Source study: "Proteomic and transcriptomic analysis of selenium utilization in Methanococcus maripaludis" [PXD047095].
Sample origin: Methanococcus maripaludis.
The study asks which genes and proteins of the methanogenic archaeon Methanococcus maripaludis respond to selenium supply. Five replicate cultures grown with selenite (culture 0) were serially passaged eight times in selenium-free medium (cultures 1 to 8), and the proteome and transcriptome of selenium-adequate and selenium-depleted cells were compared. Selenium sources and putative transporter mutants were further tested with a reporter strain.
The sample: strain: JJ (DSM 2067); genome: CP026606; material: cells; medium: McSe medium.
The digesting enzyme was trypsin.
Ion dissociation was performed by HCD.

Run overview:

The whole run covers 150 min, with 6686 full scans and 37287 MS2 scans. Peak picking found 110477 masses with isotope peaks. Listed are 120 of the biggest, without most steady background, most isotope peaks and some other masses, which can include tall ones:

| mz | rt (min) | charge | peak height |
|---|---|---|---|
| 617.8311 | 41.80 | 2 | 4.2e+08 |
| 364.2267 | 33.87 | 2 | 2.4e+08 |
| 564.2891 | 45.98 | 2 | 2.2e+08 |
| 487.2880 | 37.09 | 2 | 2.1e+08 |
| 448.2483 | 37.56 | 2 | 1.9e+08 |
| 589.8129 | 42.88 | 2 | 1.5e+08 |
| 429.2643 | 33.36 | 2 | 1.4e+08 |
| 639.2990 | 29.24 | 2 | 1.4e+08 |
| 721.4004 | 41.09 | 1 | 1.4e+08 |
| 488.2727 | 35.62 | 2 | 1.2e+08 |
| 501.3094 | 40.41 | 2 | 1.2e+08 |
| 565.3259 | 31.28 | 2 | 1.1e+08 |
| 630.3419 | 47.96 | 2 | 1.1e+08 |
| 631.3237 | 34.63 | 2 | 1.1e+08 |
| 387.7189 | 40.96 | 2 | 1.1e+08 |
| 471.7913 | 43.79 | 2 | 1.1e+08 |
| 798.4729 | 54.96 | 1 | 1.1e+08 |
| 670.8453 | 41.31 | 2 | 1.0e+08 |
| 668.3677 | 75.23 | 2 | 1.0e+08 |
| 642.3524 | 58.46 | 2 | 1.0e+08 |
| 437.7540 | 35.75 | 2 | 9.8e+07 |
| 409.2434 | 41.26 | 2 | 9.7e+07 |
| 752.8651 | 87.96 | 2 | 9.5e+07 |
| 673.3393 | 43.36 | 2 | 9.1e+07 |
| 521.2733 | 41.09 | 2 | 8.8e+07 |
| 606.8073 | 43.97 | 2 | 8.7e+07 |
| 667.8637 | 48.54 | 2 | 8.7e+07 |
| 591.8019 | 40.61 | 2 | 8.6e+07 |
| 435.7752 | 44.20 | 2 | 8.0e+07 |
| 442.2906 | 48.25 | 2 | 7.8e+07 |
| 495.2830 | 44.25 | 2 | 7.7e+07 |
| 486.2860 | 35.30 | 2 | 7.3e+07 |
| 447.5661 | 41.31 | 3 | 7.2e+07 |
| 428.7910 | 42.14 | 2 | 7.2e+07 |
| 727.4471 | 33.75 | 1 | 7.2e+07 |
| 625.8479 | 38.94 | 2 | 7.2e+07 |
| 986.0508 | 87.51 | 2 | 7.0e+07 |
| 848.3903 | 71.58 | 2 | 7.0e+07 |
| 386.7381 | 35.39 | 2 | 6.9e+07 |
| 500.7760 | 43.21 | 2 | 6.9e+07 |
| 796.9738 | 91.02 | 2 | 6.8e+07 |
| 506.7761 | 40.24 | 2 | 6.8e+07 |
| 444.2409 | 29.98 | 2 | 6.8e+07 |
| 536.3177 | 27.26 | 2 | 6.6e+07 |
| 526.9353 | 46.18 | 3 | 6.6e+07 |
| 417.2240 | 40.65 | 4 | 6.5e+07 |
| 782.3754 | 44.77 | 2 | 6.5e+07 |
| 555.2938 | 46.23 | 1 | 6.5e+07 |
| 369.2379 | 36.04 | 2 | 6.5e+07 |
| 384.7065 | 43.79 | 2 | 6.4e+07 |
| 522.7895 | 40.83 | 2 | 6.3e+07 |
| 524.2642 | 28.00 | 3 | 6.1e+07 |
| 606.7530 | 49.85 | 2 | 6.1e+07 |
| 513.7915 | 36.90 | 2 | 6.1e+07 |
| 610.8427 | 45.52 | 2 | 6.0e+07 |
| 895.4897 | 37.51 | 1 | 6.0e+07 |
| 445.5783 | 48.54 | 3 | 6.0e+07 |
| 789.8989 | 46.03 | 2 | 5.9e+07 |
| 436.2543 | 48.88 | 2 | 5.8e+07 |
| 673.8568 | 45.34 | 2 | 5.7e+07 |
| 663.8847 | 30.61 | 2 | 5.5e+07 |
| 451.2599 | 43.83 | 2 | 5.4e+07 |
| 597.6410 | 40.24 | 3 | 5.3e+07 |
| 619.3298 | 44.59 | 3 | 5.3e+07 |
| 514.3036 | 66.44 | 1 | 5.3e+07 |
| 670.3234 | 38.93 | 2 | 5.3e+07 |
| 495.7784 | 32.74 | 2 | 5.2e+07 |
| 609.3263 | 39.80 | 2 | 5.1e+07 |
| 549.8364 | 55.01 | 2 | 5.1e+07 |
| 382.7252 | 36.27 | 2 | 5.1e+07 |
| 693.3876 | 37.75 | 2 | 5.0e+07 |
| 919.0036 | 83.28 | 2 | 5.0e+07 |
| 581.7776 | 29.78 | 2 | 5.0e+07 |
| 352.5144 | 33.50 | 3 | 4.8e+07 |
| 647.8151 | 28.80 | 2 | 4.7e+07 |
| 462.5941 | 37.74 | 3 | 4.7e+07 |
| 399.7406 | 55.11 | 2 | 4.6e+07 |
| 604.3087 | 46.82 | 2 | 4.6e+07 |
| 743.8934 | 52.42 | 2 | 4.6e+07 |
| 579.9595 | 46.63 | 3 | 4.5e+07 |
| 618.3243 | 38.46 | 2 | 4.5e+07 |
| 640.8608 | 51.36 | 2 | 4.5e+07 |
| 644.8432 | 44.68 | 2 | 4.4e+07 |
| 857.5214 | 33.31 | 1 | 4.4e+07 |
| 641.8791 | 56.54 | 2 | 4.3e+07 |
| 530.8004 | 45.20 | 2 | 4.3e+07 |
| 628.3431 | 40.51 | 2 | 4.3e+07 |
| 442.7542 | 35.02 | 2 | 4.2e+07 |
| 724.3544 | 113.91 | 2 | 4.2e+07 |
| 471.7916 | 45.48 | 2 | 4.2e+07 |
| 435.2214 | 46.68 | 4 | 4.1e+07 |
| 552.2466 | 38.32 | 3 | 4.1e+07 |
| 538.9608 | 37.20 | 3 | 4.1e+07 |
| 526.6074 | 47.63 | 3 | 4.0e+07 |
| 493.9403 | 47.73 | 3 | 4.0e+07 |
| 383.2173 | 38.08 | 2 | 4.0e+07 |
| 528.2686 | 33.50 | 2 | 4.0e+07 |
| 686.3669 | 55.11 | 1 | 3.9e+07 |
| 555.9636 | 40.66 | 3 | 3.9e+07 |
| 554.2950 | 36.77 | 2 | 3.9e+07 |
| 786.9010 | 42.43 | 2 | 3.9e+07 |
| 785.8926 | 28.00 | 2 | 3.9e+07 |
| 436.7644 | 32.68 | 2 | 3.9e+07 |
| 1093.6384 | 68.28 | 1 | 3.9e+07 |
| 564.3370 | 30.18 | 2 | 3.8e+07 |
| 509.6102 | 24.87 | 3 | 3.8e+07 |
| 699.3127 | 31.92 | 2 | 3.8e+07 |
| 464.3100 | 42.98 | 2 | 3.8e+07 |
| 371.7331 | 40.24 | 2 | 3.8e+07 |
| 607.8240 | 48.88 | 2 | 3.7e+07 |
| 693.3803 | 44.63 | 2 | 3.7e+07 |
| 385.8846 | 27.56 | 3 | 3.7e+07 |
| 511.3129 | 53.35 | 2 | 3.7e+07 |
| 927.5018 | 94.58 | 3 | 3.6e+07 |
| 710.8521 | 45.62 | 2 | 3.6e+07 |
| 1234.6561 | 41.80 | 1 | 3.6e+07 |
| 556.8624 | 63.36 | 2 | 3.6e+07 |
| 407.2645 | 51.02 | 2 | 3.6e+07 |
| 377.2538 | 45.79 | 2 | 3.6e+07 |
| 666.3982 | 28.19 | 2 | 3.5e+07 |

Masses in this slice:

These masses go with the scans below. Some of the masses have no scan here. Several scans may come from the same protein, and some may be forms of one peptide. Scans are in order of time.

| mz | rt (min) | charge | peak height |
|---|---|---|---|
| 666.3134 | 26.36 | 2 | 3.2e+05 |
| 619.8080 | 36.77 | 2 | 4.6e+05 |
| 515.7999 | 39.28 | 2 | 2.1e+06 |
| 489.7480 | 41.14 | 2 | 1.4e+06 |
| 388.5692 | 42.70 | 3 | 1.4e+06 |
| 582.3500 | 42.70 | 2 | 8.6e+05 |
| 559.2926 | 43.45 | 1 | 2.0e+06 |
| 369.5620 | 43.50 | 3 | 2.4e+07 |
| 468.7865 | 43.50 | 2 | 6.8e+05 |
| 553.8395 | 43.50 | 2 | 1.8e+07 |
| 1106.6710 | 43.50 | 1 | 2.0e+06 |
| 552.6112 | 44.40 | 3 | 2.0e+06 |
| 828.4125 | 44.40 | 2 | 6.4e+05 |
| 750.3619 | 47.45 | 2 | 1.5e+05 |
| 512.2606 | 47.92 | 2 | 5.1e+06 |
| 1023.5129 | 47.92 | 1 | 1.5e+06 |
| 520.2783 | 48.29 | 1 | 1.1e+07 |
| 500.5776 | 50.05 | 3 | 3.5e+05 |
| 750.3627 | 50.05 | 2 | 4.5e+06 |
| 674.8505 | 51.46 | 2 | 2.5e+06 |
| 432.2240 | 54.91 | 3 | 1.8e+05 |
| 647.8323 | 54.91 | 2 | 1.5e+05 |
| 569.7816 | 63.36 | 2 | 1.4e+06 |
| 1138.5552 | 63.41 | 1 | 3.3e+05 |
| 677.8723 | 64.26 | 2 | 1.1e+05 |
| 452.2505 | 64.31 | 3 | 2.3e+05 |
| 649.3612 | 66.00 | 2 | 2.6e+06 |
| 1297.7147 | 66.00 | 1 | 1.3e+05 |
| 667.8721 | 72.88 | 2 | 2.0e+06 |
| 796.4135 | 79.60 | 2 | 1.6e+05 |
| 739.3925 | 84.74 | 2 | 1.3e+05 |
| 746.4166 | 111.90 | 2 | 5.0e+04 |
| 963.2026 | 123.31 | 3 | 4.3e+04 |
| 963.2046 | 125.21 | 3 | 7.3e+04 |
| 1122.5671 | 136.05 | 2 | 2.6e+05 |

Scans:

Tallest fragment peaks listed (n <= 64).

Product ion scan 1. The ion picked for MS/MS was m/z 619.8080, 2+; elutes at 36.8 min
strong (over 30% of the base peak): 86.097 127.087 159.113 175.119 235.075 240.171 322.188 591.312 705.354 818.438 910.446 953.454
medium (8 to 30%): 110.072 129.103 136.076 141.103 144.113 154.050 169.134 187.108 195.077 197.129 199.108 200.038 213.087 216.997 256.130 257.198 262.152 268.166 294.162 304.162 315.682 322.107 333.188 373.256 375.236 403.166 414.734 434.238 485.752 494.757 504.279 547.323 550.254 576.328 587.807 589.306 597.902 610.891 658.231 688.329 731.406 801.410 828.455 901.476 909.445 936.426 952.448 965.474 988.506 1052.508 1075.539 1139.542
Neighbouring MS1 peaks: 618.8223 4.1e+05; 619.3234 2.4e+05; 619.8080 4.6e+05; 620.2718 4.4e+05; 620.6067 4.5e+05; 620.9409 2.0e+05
What each peak is: 818.438 y7, 705.354 y6, 86.097 immonium L/I, 175.119 y1, 591.312 y5, 159.113 a2, 262.152 y2, 187.108 b2, 256.130 b3-H2O, 1052.508 y9, 988.506 y9-CH4SO, 375.236 y3, 1075.539 y10-CH4SO, 504.279 y4, 1139.542 y10, 901.476 y8-CH4SO, 403.166 b4-H2O, 688.329 y6-NH3, 965.474 y8, 322.107 SSM[Oxidation] internal, 587.807 precursor-CH4SO^2+, 801.410 y7-NH3
Peptide call: VSSM[Oxidation]LNSELSR
Reliability: 0.99
Protein: Type 2 DNA topoisomerase 6 subunit B (top6B, A0A2L1C7T4)

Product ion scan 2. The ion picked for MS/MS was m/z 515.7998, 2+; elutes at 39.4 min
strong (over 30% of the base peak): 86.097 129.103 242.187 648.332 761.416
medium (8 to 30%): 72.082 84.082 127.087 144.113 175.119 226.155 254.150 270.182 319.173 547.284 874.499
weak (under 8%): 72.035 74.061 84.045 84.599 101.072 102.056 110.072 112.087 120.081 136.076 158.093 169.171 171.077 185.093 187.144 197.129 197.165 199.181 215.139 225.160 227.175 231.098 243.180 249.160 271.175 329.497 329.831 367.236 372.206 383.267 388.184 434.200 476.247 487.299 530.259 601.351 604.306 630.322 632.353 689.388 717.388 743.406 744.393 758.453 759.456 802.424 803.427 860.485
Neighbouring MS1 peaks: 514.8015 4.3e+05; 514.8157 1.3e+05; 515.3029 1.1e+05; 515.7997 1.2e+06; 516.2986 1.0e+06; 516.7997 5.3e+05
What each peak is: 761.416 y7, 129.103 a1, 242.187 a2, 648.332 y6, 86.097 immonium L/I, 270.182 b2, 547.284 y5, 175.119 y1, 874.499 y8, 72.082 immonium V, 199.181 LI-CO internal, 476.247 y4, 743.406 y7-H2O, 215.139 IT internal, 84.045 immonium E-H2O, 187.144 IT-CO internal, 388.184 y3-NH3, 158.093 y1-NH3, 227.175 LI internal, 383.267 b3, 744.393 y7-NH3, 74.061 immonium T, 112.087 immonium R-NH3, 372.206 y7-H2O^2+, 630.322 y6-H2O, 231.098 TE internal, 102.056 immonium E, 530.259 y5-NH3, 197.129 IT-H2O internal
Peptide call: [Carbamidomethyl]-VLITAATER
Reliability: 0.80
Other contenders: something else 0.20
Protein: Formylmethanofuran--tetrahydromethanopterin formyltransferase (ftr, A0A8T4H2P4), if the peptide is right

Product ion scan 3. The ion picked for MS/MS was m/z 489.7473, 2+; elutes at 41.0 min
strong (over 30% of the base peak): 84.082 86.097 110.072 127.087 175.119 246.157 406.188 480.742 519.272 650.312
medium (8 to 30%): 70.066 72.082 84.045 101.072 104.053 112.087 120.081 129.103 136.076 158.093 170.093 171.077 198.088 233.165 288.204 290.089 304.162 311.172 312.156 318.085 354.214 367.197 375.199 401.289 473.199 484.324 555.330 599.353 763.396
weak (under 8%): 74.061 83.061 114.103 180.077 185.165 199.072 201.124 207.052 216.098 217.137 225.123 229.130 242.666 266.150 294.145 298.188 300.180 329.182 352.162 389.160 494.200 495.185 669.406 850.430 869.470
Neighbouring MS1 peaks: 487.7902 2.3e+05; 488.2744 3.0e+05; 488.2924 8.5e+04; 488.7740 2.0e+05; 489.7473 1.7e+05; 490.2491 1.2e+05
What each peak is: 86.097 immonium L/I, 175.119 y1, 519.272 y4, 246.157 y2, 650.312 y5, 480.742 precursor-H2O^2+, 406.188 y3, 763.396 y6, 198.088 b2-H2O, 84.045 immonium Q-NH3, 104.053 immonium M, 101.072 a1, 158.093 y1-NH3, 312.156 b3-NH3, 112.087 immonium R-NH3, 311.172 b3-H2O, 199.072 b2-NH3, 216.098 b2, 201.124 SL internal, 229.130 y2-NH3, 389.160 y3-NH3, 329.182 b3, 850.430 y7
Peptide call: QSLMIC[Carbamidomethyl]AR
Reliability: 0.99
Protein: Type 2 DNA topoisomerase 6 subunit B (top6B, A0A2L1C7T4)

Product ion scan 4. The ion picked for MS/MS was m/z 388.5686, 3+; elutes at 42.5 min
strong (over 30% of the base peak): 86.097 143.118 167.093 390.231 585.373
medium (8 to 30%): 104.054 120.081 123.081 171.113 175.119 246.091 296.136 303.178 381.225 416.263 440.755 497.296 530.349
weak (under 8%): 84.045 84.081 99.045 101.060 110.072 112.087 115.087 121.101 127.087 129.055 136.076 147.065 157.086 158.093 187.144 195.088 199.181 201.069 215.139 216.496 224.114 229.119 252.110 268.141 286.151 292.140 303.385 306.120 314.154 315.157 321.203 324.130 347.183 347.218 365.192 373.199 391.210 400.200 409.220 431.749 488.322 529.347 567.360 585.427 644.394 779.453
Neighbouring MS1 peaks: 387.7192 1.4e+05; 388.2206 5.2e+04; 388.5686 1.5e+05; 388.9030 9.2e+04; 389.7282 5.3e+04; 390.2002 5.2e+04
What each peak is: 585.373 y5, 143.118 a2, 86.097 immonium L/I, 390.231 y6^2+, 175.119 y1, 296.136 TH[Carbamidomethyl] internal, 440.755 y7^2+, 497.296 y8^2+, 171.113 b2, 381.225 y6-H2O^2+, 779.453 y6, 110.072 immonium H, 391.210 ITH[Carbamidomethyl]-H2O internal, 409.220 ITH[Carbamidomethyl] internal, 567.360 y5-H2O, 158.093 y1-NH3, 187.144 IT-CO internal, 112.087 immonium R-NH3, 292.140 H[Carbamidomethyl]P internal, 215.139 IT internal, 488.322 y4, 431.749 y7-H2O^2+, 268.141 TH[Carbamidomethyl]-CO internal
Peptide call: GIITH[Carbamidomethyl]PTVLR
Reliability: 0.90
Protein: Endoglucanase (HNP85_000824, A0A8T4H1U8)

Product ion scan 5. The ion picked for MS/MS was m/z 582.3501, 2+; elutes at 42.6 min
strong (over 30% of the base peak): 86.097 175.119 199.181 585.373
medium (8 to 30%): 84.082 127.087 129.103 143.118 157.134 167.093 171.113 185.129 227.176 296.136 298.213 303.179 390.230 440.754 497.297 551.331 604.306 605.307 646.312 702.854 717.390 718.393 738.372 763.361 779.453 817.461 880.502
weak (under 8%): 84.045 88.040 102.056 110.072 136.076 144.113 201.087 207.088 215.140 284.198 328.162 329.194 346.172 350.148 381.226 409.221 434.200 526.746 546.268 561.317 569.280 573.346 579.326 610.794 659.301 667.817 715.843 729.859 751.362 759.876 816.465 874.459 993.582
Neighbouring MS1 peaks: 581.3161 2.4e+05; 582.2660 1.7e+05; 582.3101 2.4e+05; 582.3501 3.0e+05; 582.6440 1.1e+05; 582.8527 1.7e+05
The same neutral mass as scan 4, at another charge and at about the same time. Recurring here: scan 4's b2, y1, y5, y6, y6^2+, y7^2+ and y8^2+.
What each peak is: 86.097 immonium L/I, 585.373 y5, 199.181 II-CO internal, 175.119 y1, 880.502 y7, 779.453 y6, 143.118 a2, 227.176 II internal, 390.230 y6^2+, 171.113 b2, 497.297 y8^2+, 440.754 y7^2+, 551.331 a5, 296.136 TH[Carbamidomethyl] internal, 579.326 b5, 284.198 b3, 993.582 y8, 215.140 IT internal, 561.317 b5-H2O, 110.072 immonium H, 381.226 y6-H2O^2+, 573.346 precursor-H2O^2+, 409.221 ITH[Carbamidomethyl] internal
Peptide call: GIITH[Carbamidomethyl]PTVLR
Reliability: 0.90
Protein: Endoglucanase (HNP85_000824, A0A8T4H1U8)

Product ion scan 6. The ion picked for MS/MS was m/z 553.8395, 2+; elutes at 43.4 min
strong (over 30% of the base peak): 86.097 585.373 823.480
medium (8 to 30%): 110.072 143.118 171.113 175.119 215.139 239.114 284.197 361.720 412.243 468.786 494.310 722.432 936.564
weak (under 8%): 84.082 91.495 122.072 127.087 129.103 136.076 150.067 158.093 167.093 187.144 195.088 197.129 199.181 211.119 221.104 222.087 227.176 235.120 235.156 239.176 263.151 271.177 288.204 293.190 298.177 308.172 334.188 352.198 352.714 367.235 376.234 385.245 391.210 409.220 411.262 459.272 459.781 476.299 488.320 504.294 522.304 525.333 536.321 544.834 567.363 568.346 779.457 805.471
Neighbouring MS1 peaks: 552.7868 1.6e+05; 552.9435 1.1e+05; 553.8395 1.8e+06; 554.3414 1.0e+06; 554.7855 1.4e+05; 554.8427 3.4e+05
Relative to scan 4, the neutral mass is about 57.02 Da lighter. Shared peaks include that scan's b2, y1, y4 and y5. Moved by the same mass, divided by the ion's charge: that scan's y6 to 722.432, y6^2+ to 361.720, y7^2+ to 412.243, y8^2+ to 468.786.
What each peak is: 585.373 y5, 86.097 immonium L/I, 823.480 y7, 110.072 immonium H, 722.432 y6, 143.118 a2, 361.720 y6^2+, 175.119 y1, 239.114 TH internal, 171.113 b2, 468.786 y8^2+, 936.564 y8, 215.139 IT internal, 284.197 b3, 412.243 y7^2+, 494.310 a5, 352.714 y6-H2O^2+, 385.245 b4, 504.294 b5-H2O, 522.304 b5, 211.119 TH-CO internal, 352.198 ITH internal, 568.346 y5-NH3, 293.190 y5^2+, 488.320 y4, 367.235 b4-H2O, 334.188 ITH-H2O internal, 187.144 IT-CO internal, 235.120 HP internal, 544.834 precursor-H2O^2+, 567.363 y5-H2O, 197.129 IT-H2O internal, 298.177 PTV internal, 288.204 y2, 525.333 y9^2+, 221.104 TH-H2O internal, 805.471 y7-H2O, 271.177 y2-NH3, 158.093 y1-NH3, 199.181 II-CO internal, 411.262 PTVL internal, 459.781 y8-H2O^2+, 227.176 II internal
Peptide call: GIITHPTVLR
Reliability: 0.99
Protein: Endoglucanase (HNP85_000824, A0A8T4H1U8)

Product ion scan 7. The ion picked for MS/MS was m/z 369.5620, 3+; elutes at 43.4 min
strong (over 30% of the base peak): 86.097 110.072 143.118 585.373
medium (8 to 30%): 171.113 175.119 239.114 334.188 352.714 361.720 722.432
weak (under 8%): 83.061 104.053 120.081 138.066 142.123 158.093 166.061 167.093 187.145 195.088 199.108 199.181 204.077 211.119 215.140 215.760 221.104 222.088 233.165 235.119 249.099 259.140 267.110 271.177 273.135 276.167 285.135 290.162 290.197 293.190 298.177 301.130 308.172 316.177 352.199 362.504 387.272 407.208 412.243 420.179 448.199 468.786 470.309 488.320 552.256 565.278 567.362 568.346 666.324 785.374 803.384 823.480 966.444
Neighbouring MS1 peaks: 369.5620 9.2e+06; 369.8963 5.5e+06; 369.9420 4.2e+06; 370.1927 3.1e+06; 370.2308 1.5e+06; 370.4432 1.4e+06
The same neutral mass as scan 6, at another charge and at about the same time. Recurring here: that scan's y4, y5, y5^2+, y6, y6^2+, y7, y7^2+ and y8^2+.
What each peak is: 585.373 y5, 143.118 a2, 86.097 immonium L/I, 110.072 immonium H, 361.720 y6^2+, 239.114 TH internal, 175.119 y1, 334.188 ITH-H2O internal, 352.714 y6-H2O^2+, 722.432 y6, 171.113 b2, 468.786 y8^2+, 293.190 y5^2+, 352.199 ITH internal, 488.320 y4, 412.243 y7^2+, 567.362 y5-H2O, 235.119 HP internal, 187.145 IT-CO internal, 211.119 TH-CO internal, 568.346 y5-NH3, 215.140 IT internal, 221.104 TH-H2O internal, 823.480 y7, 298.177 PTV internal, 470.309 y4-H2O, 158.093 y1-NH3, 387.272 y3, 271.177 y2-NH3, 199.108 PT internal
Peptide call: GIITHPTVLR
Reliability: 0.99
Protein: Endoglucanase (HNP85_000824, A0A8T4H1U8)
Further peaks fit a co-eluting peptide: IIFHYHTGTMTR, charge 4, m/z 369.94; its peaks: 276.167 y2, 407.208 y3, 565.278 y5, 666.324 y6, 803.384 y7, 966.444 y8

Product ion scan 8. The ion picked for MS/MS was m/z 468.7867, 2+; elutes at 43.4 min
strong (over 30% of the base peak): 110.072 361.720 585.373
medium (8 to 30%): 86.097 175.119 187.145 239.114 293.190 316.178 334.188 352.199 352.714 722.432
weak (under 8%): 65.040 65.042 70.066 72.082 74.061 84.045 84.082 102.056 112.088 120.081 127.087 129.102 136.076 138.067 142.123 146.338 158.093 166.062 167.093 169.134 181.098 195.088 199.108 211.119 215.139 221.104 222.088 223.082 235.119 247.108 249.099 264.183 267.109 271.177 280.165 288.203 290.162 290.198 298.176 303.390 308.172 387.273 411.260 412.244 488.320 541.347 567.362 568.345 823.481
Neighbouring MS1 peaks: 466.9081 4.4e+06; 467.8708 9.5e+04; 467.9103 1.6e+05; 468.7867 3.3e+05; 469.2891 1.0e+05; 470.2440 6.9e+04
Relative to scan 7, the neutral mass is about 170.11 Da lighter. The two peak together, so the shorter may have broken off the longer in the ion source. The peaks in common include scan 7's y3, y4, y5, y5^2+, y6, y6^2+, y7 and y7^2+.
What each peak is: 585.373 y5, 110.072 immonium H, 361.720 y6^2+, 86.097 immonium L/I, 239.114 TH internal, 352.714 y6-H2O^2+, 334.188 b3-H2O, 175.119 y1, 293.190 y5^2+, 352.199 b3, 722.432 y6, 187.145 a2, 235.119 HP internal, 488.320 y4, 70.066 immonium P, 412.244 y7^2+, 567.362 y5-H2O, 72.082 immonium V, 215.139 b2, 568.345 y5-NH3, 221.104 TH-H2O internal, 211.119 TH-CO internal, 298.176 PTV internal, 280.165 PTV-H2O internal, 271.177 y2-NH3, 158.093 y1-NH3, 387.273 y3, 823.481 y7, 74.061 immonium T, 199.108 PT internal, 288.203 y2, 112.088 immonium R-NH3, 181.098 PT-H2O internal, 411.260 PTVL internal
Peptide call: ITHPTVLR
Reliability: 0.99
Protein: Endoglucanase (HNP85_000824, A0A8T4H1U8)

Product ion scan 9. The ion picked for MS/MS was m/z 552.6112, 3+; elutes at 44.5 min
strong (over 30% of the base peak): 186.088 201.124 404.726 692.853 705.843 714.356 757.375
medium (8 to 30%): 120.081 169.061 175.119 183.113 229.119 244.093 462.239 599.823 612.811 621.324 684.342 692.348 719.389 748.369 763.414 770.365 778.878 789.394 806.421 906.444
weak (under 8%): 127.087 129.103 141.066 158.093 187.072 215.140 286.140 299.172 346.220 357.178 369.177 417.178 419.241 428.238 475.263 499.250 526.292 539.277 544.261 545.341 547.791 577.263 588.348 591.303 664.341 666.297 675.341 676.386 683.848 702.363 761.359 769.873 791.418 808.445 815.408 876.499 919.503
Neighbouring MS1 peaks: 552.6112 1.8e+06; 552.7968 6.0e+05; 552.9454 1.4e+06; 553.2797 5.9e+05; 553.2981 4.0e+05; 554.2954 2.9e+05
What each peak is: 201.124 a2, 705.843 y11-NH3^2+, 714.356 y11^2+, 404.726 y6^2+, 229.119 b2, 770.365 y12-NH3^2+, 175.119 y1, 778.878 y12^2+, 462.239 y7^2+, 621.324 y9^2+, 612.811 y9-NH3^2+, 120.081 immonium F, 906.444 y7-NH3, 692.348 y5-NH3, 169.061 EG-H2O internal, 808.445 y6, 539.277 y8-NH3^2+, 791.418 y6-NH3, 591.303 y4-NH3, 187.072 EG internal, 769.873 y12-H2O^2+, 158.093 y1-NH3, 547.791 y8^2+, 286.140 b3, 428.238 y3-NH3
Peptide call: VEGEFK[Carbamyl]DVTYNRR
Reliability: 0.85
Other contenders: something else 0.15
Protein: Type 2 DNA topoisomerase 6 subunit B (top6B, A0A2L1C7T4)

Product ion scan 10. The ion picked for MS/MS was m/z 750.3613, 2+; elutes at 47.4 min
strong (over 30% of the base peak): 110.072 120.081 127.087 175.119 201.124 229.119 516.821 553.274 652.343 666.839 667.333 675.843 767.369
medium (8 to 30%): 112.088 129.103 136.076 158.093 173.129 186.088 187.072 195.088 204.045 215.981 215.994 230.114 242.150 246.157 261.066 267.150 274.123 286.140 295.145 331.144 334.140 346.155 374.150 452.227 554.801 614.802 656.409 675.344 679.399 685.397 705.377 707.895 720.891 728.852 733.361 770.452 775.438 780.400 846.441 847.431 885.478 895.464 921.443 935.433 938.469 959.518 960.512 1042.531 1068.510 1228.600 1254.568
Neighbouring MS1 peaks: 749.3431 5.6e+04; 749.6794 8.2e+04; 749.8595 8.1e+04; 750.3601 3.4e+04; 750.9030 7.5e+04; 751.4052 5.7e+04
What each peak is: 767.369 y6, 120.081 immonium F, 175.119 y1, 652.343 y5, 553.274 y4, 614.802 y10^2+, 136.076 immonium Y, 452.227 y3, 895.464 y7, 1042.531 y8, 1228.600 y10, 334.140 GEF internal, 158.093 y1-NH3, 112.088 immonium R-NH3
Peptide call: [Carbamyl]-VEGEFKDVTYNR
Reliability: 0.45
Other contenders: VEGEFK[Carbamyl]DVTYNR 0.40; something else 0.15
The site of the modification is ambiguous.
Protein: Type 2 DNA topoisomerase 6 subunit B (top6B, A0A2L1C7T4)

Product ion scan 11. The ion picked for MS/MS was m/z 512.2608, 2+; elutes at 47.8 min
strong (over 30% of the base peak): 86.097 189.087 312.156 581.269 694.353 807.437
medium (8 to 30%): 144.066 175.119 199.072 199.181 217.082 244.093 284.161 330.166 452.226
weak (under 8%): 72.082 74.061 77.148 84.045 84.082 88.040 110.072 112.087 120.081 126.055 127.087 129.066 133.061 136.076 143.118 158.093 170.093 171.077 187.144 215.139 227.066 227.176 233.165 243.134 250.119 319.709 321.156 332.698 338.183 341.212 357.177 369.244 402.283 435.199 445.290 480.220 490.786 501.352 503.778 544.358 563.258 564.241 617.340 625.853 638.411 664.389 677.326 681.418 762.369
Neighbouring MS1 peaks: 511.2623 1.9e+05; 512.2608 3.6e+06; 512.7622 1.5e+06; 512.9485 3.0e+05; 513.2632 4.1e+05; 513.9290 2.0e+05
What each peak is: 86.097 immonium L/I, 694.353 y5, 581.269 y4, 189.087 a2, 807.437 y6, 312.156 b3-H2O, 217.082 b2, 452.226 y3, 199.072 b2-H2O, 175.119 y1, 199.181 LL-CO internal, 244.093 EN internal, 330.166 b3, 563.258 y4-H2O, 338.183 y2, 187.144 TL-CO internal, 321.156 y2-NH3, 435.199 y3-NH3, 227.176 LL internal, 136.076 immonium Y, 88.040 a1, 158.093 y1-NH3, 74.061 immonium T, 215.139 TL internal, 677.326 y5-NH3, 564.241 y4-NH3, 243.134 LE internal, 84.045 immonium E-H2O, 357.177 LEN internal, 112.087 immonium R-NH3
Peptide call: DTLLENYR
Reliability: 0.99
Protein: Type 2 DNA topoisomerase 6 subunit B (top6B, A0A2L1C7T4)

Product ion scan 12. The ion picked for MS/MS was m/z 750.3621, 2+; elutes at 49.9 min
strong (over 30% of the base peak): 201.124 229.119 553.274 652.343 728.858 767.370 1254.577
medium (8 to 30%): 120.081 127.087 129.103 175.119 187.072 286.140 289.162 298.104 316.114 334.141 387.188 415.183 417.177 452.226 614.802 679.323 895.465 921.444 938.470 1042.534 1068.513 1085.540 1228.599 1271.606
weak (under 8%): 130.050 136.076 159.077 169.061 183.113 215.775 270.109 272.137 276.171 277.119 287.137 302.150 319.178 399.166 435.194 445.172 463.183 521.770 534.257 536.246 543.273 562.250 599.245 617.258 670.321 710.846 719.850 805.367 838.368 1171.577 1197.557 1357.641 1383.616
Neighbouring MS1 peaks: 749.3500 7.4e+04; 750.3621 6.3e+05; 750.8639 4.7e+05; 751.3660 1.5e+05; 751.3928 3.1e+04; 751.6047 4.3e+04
Against scan 9, the neutral mass is about 156.10 Da lighter. Shared peaks include that scan's b2, b3 and y1. Shifted by that mass, divided by the ion's charge: that scan's y6 to 652.343 (y5 here), y9^2+ to 543.273 (y8^2+ here).
What each peak is: 767.370 y6, 201.124 a2, 553.274 y4, 652.343 y5, 229.119 b2, 1254.577 y10-NH3, 120.081 immonium F, 1068.513 y8-NH3, 452.226 y3, 286.140 b3, 921.444 y7-NH3, 175.119 y1, 1085.540 y8, 938.470 y7, 187.072 EG internal, 289.162 y2, 1271.606 y10, 415.183 b4, 316.114 EGE internal, 298.104 EGE-H2O internal, 334.141 GEF internal, 387.188 a4, 1197.557 y9-NH3, 272.137 y2-NH3, 1383.616 y11-NH3, 319.178 FK[Carbamyl] internal, 136.076 immonium Y, 159.077 EG-CO internal, 534.257 a5, 463.183 EGEF internal, 536.246 y4-NH3, 169.061 EG-H2O internal, 277.119 EF internal, 287.137 K[Carbamyl]D internal, 562.250 b5, 543.273 y8^2+
Peptide call: VEGEFK[Carbamyl]DVTYNR
Reliability: 0.90
Protein: Type 2 DNA topoisomerase 6 subunit B (top6B, A0A2L1C7T4)

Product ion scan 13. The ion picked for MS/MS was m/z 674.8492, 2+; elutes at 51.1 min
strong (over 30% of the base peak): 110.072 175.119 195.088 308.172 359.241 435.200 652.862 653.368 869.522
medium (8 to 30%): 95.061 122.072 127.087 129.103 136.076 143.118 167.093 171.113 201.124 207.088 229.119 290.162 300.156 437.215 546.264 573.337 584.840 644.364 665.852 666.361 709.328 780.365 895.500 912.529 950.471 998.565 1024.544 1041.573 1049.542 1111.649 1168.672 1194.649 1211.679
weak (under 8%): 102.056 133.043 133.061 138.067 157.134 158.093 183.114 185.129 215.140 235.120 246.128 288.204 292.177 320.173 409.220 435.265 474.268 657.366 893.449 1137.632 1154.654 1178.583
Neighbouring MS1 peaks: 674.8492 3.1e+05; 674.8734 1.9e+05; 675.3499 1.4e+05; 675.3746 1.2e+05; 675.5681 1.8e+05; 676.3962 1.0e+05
What each peak is: 175.119 y1, 950.471 y10, 171.113 b2, 143.118 a2, 780.365 y8, 709.328 y7, 300.156 b3, 546.264 y6, 1049.542 y11, 136.076 immonium Y, 893.449 y9, 102.056 immonium E, 1178.583 y12, 158.093 y1-NH3
Peptide call: AVEVGLAYGGEAGR
Reliability: 0.99
Protein: Type 2 DNA topoisomerase 6 subunit B (top6B, A0A2L1C7T4)

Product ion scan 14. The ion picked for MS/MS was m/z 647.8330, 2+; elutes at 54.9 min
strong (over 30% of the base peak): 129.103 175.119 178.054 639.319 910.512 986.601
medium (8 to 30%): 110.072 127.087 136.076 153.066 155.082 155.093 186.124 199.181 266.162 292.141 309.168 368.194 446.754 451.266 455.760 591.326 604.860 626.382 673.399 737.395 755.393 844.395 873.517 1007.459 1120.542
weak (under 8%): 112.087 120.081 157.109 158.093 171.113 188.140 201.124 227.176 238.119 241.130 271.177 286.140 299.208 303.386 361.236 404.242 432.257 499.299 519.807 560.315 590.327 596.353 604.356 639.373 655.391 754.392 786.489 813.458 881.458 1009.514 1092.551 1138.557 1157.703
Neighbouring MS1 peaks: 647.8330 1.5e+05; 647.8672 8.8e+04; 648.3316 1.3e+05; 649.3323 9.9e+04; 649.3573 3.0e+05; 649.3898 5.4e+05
What each peak is: 639.319 precursor-NH3^2+, 175.119 y1, 136.076 immonium Y, 844.395 b7, 1007.459 b8, 451.266 y3, 1120.542 b9, 120.081 immonium F, 158.093 y1-NH3, 1138.557 y9, 112.087 immonium R-NH3, 1092.551 a9, 157.109 y1-H2O, 1009.514 y8, 881.458 y7, 271.177 y2-NH3
Peptide call: REQGPFEYLR
Reliability: 0.99
Protein: Type 2 DNA topoisomerase 6 subunit B (top6B, A0A2L1C7T4)

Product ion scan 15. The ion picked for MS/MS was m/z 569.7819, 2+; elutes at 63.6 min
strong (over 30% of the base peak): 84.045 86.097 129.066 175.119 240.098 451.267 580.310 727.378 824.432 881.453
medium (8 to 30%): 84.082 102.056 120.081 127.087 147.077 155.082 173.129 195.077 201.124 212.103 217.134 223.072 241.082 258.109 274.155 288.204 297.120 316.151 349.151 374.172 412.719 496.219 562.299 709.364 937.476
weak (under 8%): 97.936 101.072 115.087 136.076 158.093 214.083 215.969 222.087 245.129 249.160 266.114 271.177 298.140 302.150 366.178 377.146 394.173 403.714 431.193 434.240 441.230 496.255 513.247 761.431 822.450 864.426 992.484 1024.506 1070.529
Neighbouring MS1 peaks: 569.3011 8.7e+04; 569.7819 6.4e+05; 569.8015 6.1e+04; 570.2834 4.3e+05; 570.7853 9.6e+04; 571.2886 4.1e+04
Relative to scan 14, the neutral mass is about 156.10 Da lighter. Shared peaks include that scan's y1, y3 and y7.
What each peak is: 881.453 y7, 86.097 immonium L/I, 451.267 y3, 580.310 y4, 175.119 y1, 727.378 y5, 240.098 b2-H2O, 824.432 y6, 84.045 immonium E-H2O, 127.087 GP-CO internal, 102.056 a1, 412.719 y6^2+, 709.364 y5-H2O, 288.204 y2, 155.082 GP internal, 217.134 PF-CO internal, 241.082 b2-NH3, 297.120 b3-H2O, 120.081 immonium F, 562.299 y4-H2O, 258.109 b2, 374.172 PFE internal, 136.076 immonium Y, 496.255 y8-H2O^2+, 245.129 PF internal, 864.426 y7-NH3, 992.484 y8-NH3, 302.150 GPF internal, 441.230 y7^2+, 431.193 GPFE internal, 158.093 y1-NH3, 403.714 y6-H2O^2+, 271.177 y2-NH3, 434.240 y3-NH3, 394.173 b4-H2O, 101.072 immonium Q
Peptide call: EQGPFEYLR
Reliability: 0.99
Protein: Type 2 DNA topoisomerase 6 subunit B (top6B, A0A2L1C7T4)

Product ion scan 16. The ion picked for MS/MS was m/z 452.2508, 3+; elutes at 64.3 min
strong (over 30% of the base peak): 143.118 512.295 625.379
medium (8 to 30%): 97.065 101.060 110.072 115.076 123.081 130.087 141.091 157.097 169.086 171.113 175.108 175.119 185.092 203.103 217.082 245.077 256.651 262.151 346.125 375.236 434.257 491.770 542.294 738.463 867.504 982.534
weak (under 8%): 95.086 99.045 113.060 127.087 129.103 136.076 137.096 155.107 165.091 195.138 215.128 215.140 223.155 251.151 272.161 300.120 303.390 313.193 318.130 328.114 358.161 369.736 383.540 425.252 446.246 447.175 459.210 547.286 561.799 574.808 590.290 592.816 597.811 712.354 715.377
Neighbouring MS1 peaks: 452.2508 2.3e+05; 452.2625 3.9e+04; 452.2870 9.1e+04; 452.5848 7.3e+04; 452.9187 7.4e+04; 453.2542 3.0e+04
What each peak is: 143.118 a2, 512.295 y4, 625.379 y5, 375.236 y3, 175.119 y1, 982.534 y8, 256.651 y4^2+, 110.072 immonium H, 738.463 y6, 262.151 y2, 171.113 b2, 491.770 y8^2+, 175.108 TT-CO internal, 867.504 y7, 245.077 DE internal, 185.092 TT-H2O internal, 217.082 TD internal, 542.294 y9^2+, 346.125 TDE internal, 434.257 y7^2+, 203.103 TT internal, 425.252 y7-H2O^2+, 313.193 y5^2+, 251.151 LH internal, 459.210 TDEL internal, 592.816 y10^2+, 358.161 DEL internal, 447.175 TTDE internal, 215.140 LT internal, 272.161 b3, 318.130 TTD internal, 369.736 y6^2+, 446.246 precursor-H2O^3+, 328.114 TDE-H2O internal, 300.120 TTD-H2O internal, 223.155 LH-CO internal, 712.354 b7-H2O
Peptide call: GLTTDELLHISR
Reliability: 0.99
Protein: Type 2 DNA topoisomerase 6 subunit B (top6B, A0A2L1C7T4)

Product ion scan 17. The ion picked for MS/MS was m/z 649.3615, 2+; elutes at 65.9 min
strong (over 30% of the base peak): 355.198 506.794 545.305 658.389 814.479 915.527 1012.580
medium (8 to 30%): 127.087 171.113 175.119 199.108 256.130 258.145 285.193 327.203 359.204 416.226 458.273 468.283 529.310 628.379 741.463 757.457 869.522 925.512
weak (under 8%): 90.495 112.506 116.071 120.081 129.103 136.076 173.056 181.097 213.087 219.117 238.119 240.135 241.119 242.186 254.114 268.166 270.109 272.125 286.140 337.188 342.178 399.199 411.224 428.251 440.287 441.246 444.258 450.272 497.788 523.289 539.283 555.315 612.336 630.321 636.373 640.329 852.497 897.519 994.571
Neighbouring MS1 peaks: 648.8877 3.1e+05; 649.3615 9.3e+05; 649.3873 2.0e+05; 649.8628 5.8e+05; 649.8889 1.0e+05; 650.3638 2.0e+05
What each peak is: 1012.580 y10, 658.389 y6, 506.794 y10^2+, 814.479 y8, 545.305 y5, 355.198 PTGV internal, 915.527 y9, 359.204 y3, 199.108 PT internal, 171.113 GI internal, 258.145 a3, 256.130 PTG internal, 468.283 PTGVI internal, 757.457 y7, 458.273 y4, 175.119 y1, 238.119 PTG-H2O internal, 497.788 y10-H2O^2+, 342.178 y3-NH3, 286.140 b3, 268.166 GIP internal, 173.056 b2, 994.571 y10-H2O, 181.097 PT-H2O internal, 441.246 y4-NH3, 640.329 b7, 612.336 a7, 897.519 y9-H2O, 555.315 PTGVIS internal
Peptide call: DGIPTGVISVPSR
Reliability: 0.99
Protein: Endoglucanase (HNP85_000824, A0A8T4H1U8)

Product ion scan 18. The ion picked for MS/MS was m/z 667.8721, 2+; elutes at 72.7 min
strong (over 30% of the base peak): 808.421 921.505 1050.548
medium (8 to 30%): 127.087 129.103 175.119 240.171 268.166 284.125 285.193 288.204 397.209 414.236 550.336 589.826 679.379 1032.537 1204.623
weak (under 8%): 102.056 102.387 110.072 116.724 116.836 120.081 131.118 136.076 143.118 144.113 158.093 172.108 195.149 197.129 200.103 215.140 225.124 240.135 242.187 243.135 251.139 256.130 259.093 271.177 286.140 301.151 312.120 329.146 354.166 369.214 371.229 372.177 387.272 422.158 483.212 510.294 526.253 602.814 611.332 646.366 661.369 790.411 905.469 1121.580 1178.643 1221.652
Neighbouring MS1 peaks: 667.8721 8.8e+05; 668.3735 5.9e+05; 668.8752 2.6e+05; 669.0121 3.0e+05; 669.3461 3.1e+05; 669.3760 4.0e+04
What each peak is: 1050.548 y8, 921.505 y7, 808.421 y6, 679.379 y5, 268.166 b2-NH3, 285.193 b2, 550.336 y4, 1032.537 y8-H2O, 175.119 y1, 397.209 b3-NH3, 1204.623 y9-NH3, 414.236 b3, 288.204 y2, 387.272 y3, 243.135 EL internal, 215.140 EL-CO internal, 301.151 K[Carbamyl]E internal, 790.411 y6-H2O, 271.177 y2-NH3, 136.076 immonium Y, 1221.652 y9, 102.056 immonium E, 372.177 ELE internal, 661.369 y5-H2O, 259.093 EE internal, 225.124 EL-H2O internal, 510.294 b4-NH3, 354.166 ELE-H2O internal, 602.814 y9-NH3^2+, 611.332 y9^2+, 422.158 EEY internal, 158.093 y1-NH3
Peptide call: IK[Carbamyl]ELEEYVLR
Reliability: 0.80
Other contenders: [Carbamyl]-IKELEEYVLR 0.05
The site of the modification is ambiguous.
Protein: Type 2 DNA topoisomerase 6 subunit B (top6B, A0A2L1C7T4)

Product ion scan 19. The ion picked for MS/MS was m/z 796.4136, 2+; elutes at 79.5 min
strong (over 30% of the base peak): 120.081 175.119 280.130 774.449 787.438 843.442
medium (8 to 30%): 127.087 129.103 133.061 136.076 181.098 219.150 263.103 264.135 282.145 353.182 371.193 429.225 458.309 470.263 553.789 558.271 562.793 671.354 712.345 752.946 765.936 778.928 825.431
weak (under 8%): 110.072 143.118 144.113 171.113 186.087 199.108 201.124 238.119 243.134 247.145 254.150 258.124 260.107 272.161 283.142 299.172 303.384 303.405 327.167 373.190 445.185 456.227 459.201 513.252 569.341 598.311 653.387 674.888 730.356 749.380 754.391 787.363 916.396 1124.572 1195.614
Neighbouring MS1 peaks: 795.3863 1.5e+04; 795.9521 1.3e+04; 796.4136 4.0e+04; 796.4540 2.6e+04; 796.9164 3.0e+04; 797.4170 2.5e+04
What each peak is: 120.081 immonium F, 280.130 y2, 843.442 b8, 133.061 y1, 263.103 y2-NH3, 825.431 b8-H2O, 371.193 TAPT internal, 470.263 PTTAV internal, 558.271 b5, 282.145 b3-NH3, 671.354 b6, 749.380 y7, 171.113 b2, 299.172 b3, 445.185 GQC[Carbamidomethyl]V internal, 754.391 b7-H2O, 1195.614 b12-H2O, 373.190 C[Carbamidomethyl]VL internal, 143.118 a2, 1124.572 b11-H2O, 254.150 TAV-H2O internal, 272.161 TAV internal, 459.201 b4
Peptide call: IGQC[Carbamidomethyl]VLTAPTTAVFN
Reliability: 0.99
Protein: Formylmethanofuran--tetrahydromethanopterin formyltransferase (ftr, A0A8T4H2P4)

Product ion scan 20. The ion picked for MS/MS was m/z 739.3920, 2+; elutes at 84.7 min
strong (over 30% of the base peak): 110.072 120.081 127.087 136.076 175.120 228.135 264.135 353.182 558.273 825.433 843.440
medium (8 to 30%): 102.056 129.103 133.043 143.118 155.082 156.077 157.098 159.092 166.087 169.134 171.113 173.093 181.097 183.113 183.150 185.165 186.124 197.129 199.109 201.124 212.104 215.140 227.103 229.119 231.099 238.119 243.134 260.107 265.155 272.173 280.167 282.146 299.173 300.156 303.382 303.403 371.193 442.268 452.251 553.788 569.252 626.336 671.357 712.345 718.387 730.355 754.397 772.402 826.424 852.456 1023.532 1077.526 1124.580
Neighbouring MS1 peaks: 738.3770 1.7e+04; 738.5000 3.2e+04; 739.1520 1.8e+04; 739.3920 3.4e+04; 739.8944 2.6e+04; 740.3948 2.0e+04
Relative to scan 19, the neutral mass is about 114.04 Da lighter. Recurring here: scan 19's b2, b3, b5, b6 and b8. Moved by the same mass: scan 19's y2 to 166.087 (y1 here).
What each peak is: 843.440 b8, 120.081 immonium F, 825.433 b8-H2O, 558.273 b5, 171.113 b2, 282.146 b3-NH3, 371.193 TAPT internal, 143.118 a2, 671.357 b6, 166.087 y1, 772.402 b7, 265.155 y2, 300.156 PTT internal, 299.173 b3, 1124.580 b11-H2O, 133.043 immonium C(cam), 754.397 b7-H2O, 1023.532 b10-H2O
Peptide call: IGQC[Carbamidomethyl]VLTAPTTAVF
Reliability: 0.99
Protein: Formylmethanofuran--tetrahydromethanopterin formyltransferase (ftr, A0A8T4H2P4)

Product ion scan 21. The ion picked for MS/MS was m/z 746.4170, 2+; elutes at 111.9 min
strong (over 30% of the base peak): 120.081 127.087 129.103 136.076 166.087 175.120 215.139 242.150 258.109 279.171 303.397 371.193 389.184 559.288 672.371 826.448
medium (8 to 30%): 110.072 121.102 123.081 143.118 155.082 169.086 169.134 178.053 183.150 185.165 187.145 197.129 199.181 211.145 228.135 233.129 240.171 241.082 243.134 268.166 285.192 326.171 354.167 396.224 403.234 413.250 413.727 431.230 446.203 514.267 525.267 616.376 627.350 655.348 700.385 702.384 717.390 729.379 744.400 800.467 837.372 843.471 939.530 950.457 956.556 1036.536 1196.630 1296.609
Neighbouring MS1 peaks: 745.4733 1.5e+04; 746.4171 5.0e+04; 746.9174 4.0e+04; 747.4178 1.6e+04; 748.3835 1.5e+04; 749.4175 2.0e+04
What each peak is: 120.081 immonium F, 166.087 y1, 826.448 b7-NH3, 136.076 immonium Y, 672.371 b6, 371.193 LQE internal, 279.171 y2, 389.184 PYQ internal, 559.288 b5, 268.166 b3, 843.471 b7, 655.348 b6-NH3, 413.250 QIK[Carbamyl] internal, 956.556 b8, 403.234 a4, 446.203 GPYQ internal, 431.230 b4, 143.118 a2, 240.171 a3, 1196.630 b10-NH3, 939.530 b8-NH3, 413.727 b7-NH3^2+
Peptide call: LGPYQIK[Carbamyl]LQELF
Reliability: 0.90
Protein: Formylmethanofuran--tetrahydromethanopterin formyltransferase (ftr, A0A8T4H2P4)

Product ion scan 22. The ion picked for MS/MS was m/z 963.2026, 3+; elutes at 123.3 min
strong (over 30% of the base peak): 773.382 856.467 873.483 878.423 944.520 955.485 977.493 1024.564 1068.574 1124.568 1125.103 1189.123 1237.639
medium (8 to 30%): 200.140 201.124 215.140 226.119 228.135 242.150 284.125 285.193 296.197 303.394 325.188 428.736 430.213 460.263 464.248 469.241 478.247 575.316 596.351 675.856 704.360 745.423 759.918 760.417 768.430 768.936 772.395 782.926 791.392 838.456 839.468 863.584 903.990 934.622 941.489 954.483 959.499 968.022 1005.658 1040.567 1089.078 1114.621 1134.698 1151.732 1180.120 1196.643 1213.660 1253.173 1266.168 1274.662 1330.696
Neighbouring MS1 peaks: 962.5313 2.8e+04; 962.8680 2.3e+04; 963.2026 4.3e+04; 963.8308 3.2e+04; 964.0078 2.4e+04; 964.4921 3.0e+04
What each peak is: none made
Peptide call: no peptide assigned

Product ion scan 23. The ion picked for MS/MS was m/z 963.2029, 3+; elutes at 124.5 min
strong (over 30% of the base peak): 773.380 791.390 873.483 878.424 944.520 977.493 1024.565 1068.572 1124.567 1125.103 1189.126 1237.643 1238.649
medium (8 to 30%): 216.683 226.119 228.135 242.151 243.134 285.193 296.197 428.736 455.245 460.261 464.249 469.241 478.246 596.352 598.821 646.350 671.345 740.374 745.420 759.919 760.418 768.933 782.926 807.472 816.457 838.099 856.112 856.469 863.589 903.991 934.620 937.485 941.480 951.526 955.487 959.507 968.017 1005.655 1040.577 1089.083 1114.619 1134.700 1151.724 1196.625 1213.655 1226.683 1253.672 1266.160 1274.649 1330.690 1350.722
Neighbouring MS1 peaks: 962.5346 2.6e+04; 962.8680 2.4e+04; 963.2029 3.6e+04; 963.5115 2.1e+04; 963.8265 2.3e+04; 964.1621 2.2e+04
What each peak is: none made
Peptide call: none found

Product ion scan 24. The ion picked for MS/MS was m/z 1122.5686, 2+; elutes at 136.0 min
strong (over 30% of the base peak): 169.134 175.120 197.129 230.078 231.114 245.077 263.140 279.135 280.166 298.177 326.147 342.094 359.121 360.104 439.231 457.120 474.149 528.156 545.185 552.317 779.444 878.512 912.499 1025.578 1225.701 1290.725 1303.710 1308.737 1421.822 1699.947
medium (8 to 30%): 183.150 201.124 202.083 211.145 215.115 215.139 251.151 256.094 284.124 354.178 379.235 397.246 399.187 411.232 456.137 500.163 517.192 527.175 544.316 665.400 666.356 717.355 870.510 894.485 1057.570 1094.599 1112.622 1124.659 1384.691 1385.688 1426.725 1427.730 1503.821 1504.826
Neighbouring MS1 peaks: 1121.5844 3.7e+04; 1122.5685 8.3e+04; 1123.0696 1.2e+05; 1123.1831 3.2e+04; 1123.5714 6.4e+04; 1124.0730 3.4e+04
What each peak is: 474.149 b4, 279.135 y2, 230.078 b2, 439.231 ISTH internal, 545.185 b5, 1699.947 y15, 326.147 STH internal, 359.121 b3, 280.166 PVT-H2O internal, 298.177 PVT internal, 1303.710 y11, 457.120 b4-NH3, 360.104 DED internal, 342.094 b3-NH3, 528.156 b5-NH3, 1504.826 y13 iso1, 1057.570 y9, 1503.821 y13, 456.137 b4-H2O, 527.175 b5-H2O, 544.316 PVTVF internal, 284.124 DAP internal, 717.355 y6, 517.192 a5, 397.246 PVTV internal, 202.083 a2
Peptide call: NDEDAPVTVFVNLISTHIPY
Reliability: 0.90
Protein: Type 2 DNA topoisomerase 6 subunit B (top6B, A0A2L1C7T4)

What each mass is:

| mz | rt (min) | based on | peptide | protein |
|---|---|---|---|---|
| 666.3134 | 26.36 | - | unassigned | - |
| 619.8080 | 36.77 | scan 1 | VSSM[Oxidation]LNSELSR | top6B |
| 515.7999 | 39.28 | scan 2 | [Carbamidomethyl]-VLITAATER (uncertain) | ftr, if the peptide is right |
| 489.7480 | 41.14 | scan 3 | QSLMIC[Carbamidomethyl]AR | top6B |
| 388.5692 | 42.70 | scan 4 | GIITH[Carbamidomethyl]PTVLR | Endoglucanase (A0A8T4H1U8) |
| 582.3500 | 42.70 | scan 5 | GIITH[Carbamidomethyl]PTVLR | Endoglucanase (A0A8T4H1U8) |
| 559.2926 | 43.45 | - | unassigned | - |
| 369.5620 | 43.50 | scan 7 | GIITHPTVLR | Endoglucanase (A0A8T4H1U8) |
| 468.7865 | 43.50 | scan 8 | ITHPTVLR | Endoglucanase (A0A8T4H1U8) |
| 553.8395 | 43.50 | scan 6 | GIITHPTVLR | Endoglucanase (A0A8T4H1U8) |
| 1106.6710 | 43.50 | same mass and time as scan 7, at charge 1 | GIITHPTVLR | Endoglucanase (A0A8T4H1U8) |
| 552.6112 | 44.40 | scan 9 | VEGEFK[Carbamyl]DVTYNRR | top6B |
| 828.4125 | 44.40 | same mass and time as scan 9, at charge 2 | VEGEFK[Carbamyl]DVTYNRR | top6B |
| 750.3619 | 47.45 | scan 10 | [Carbamyl]-VEGEFKDVTYNR (site uncertain) | top6B |
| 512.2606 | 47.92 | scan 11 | DTLLENYR | top6B |
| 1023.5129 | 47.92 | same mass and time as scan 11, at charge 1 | DTLLENYR | top6B |
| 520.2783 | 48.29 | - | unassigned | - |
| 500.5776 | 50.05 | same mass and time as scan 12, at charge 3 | VEGEFK[Carbamyl]DVTYNR | top6B |
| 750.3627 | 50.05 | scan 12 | VEGEFK[Carbamyl]DVTYNR | top6B |
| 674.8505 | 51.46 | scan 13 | AVEVGLAYGGEAGR | top6B |
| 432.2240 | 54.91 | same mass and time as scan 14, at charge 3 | REQGPFEYLR | top6B |
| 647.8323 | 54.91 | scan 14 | REQGPFEYLR | top6B |
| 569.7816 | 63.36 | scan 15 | EQGPFEYLR | top6B |
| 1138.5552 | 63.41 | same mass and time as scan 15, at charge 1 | EQGPFEYLR | top6B |
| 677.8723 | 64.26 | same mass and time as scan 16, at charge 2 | GLTTDELLHISR | top6B |
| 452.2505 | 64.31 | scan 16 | GLTTDELLHISR | top6B |
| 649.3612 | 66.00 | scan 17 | DGIPTGVISVPSR | Endoglucanase (A0A8T4H1U8) |
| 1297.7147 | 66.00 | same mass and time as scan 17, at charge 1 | DGIPTGVISVPSR | Endoglucanase (A0A8T4H1U8) |
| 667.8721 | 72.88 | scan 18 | IK[Carbamyl]ELEEYVLR (site uncertain) | top6B |
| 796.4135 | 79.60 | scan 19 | IGQC[Carbamidomethyl]VLTAPTTAVFN | ftr |
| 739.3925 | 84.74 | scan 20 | IGQC[Carbamidomethyl]VLTAPTTAVF | ftr |
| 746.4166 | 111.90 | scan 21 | LGPYQIK[Carbamyl]LQELF | ftr |
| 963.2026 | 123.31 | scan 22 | unassigned | - |
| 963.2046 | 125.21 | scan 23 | unassigned | - |
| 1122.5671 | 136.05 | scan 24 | NDEDAPVTVFVNLISTHIPY | top6B |

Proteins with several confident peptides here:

- Scans 1, 3, 9, 10, 11, 12, 13, 14, 15, 16, 18 and 24: 11 peptides of Type 2 DNA topoisomerase 6 subunit B (top6B, A0A2L1C7T4). These scans cover residues 184-205, 247-258, 265-275, 281-298, 510-523, 567-586 and 610-617 of its 670 residues.
- Scans 4, 5, 6, 7, 8 and 17: 3 peptides of Endoglucanase (HNP85_000824, A0A8T4H1U8). These scans cover residues 264-273 and 306-318 of its 350 residues.
- Scans 19, 20 and 21: 3 peptides of Formylmethanofuran--tetrahydromethanopterin formyltransferase (ftr, A0A8T4H2P4). These scans cover residues 92-106 and 291-302 of its 302 residues. Scan 2 may belong here too.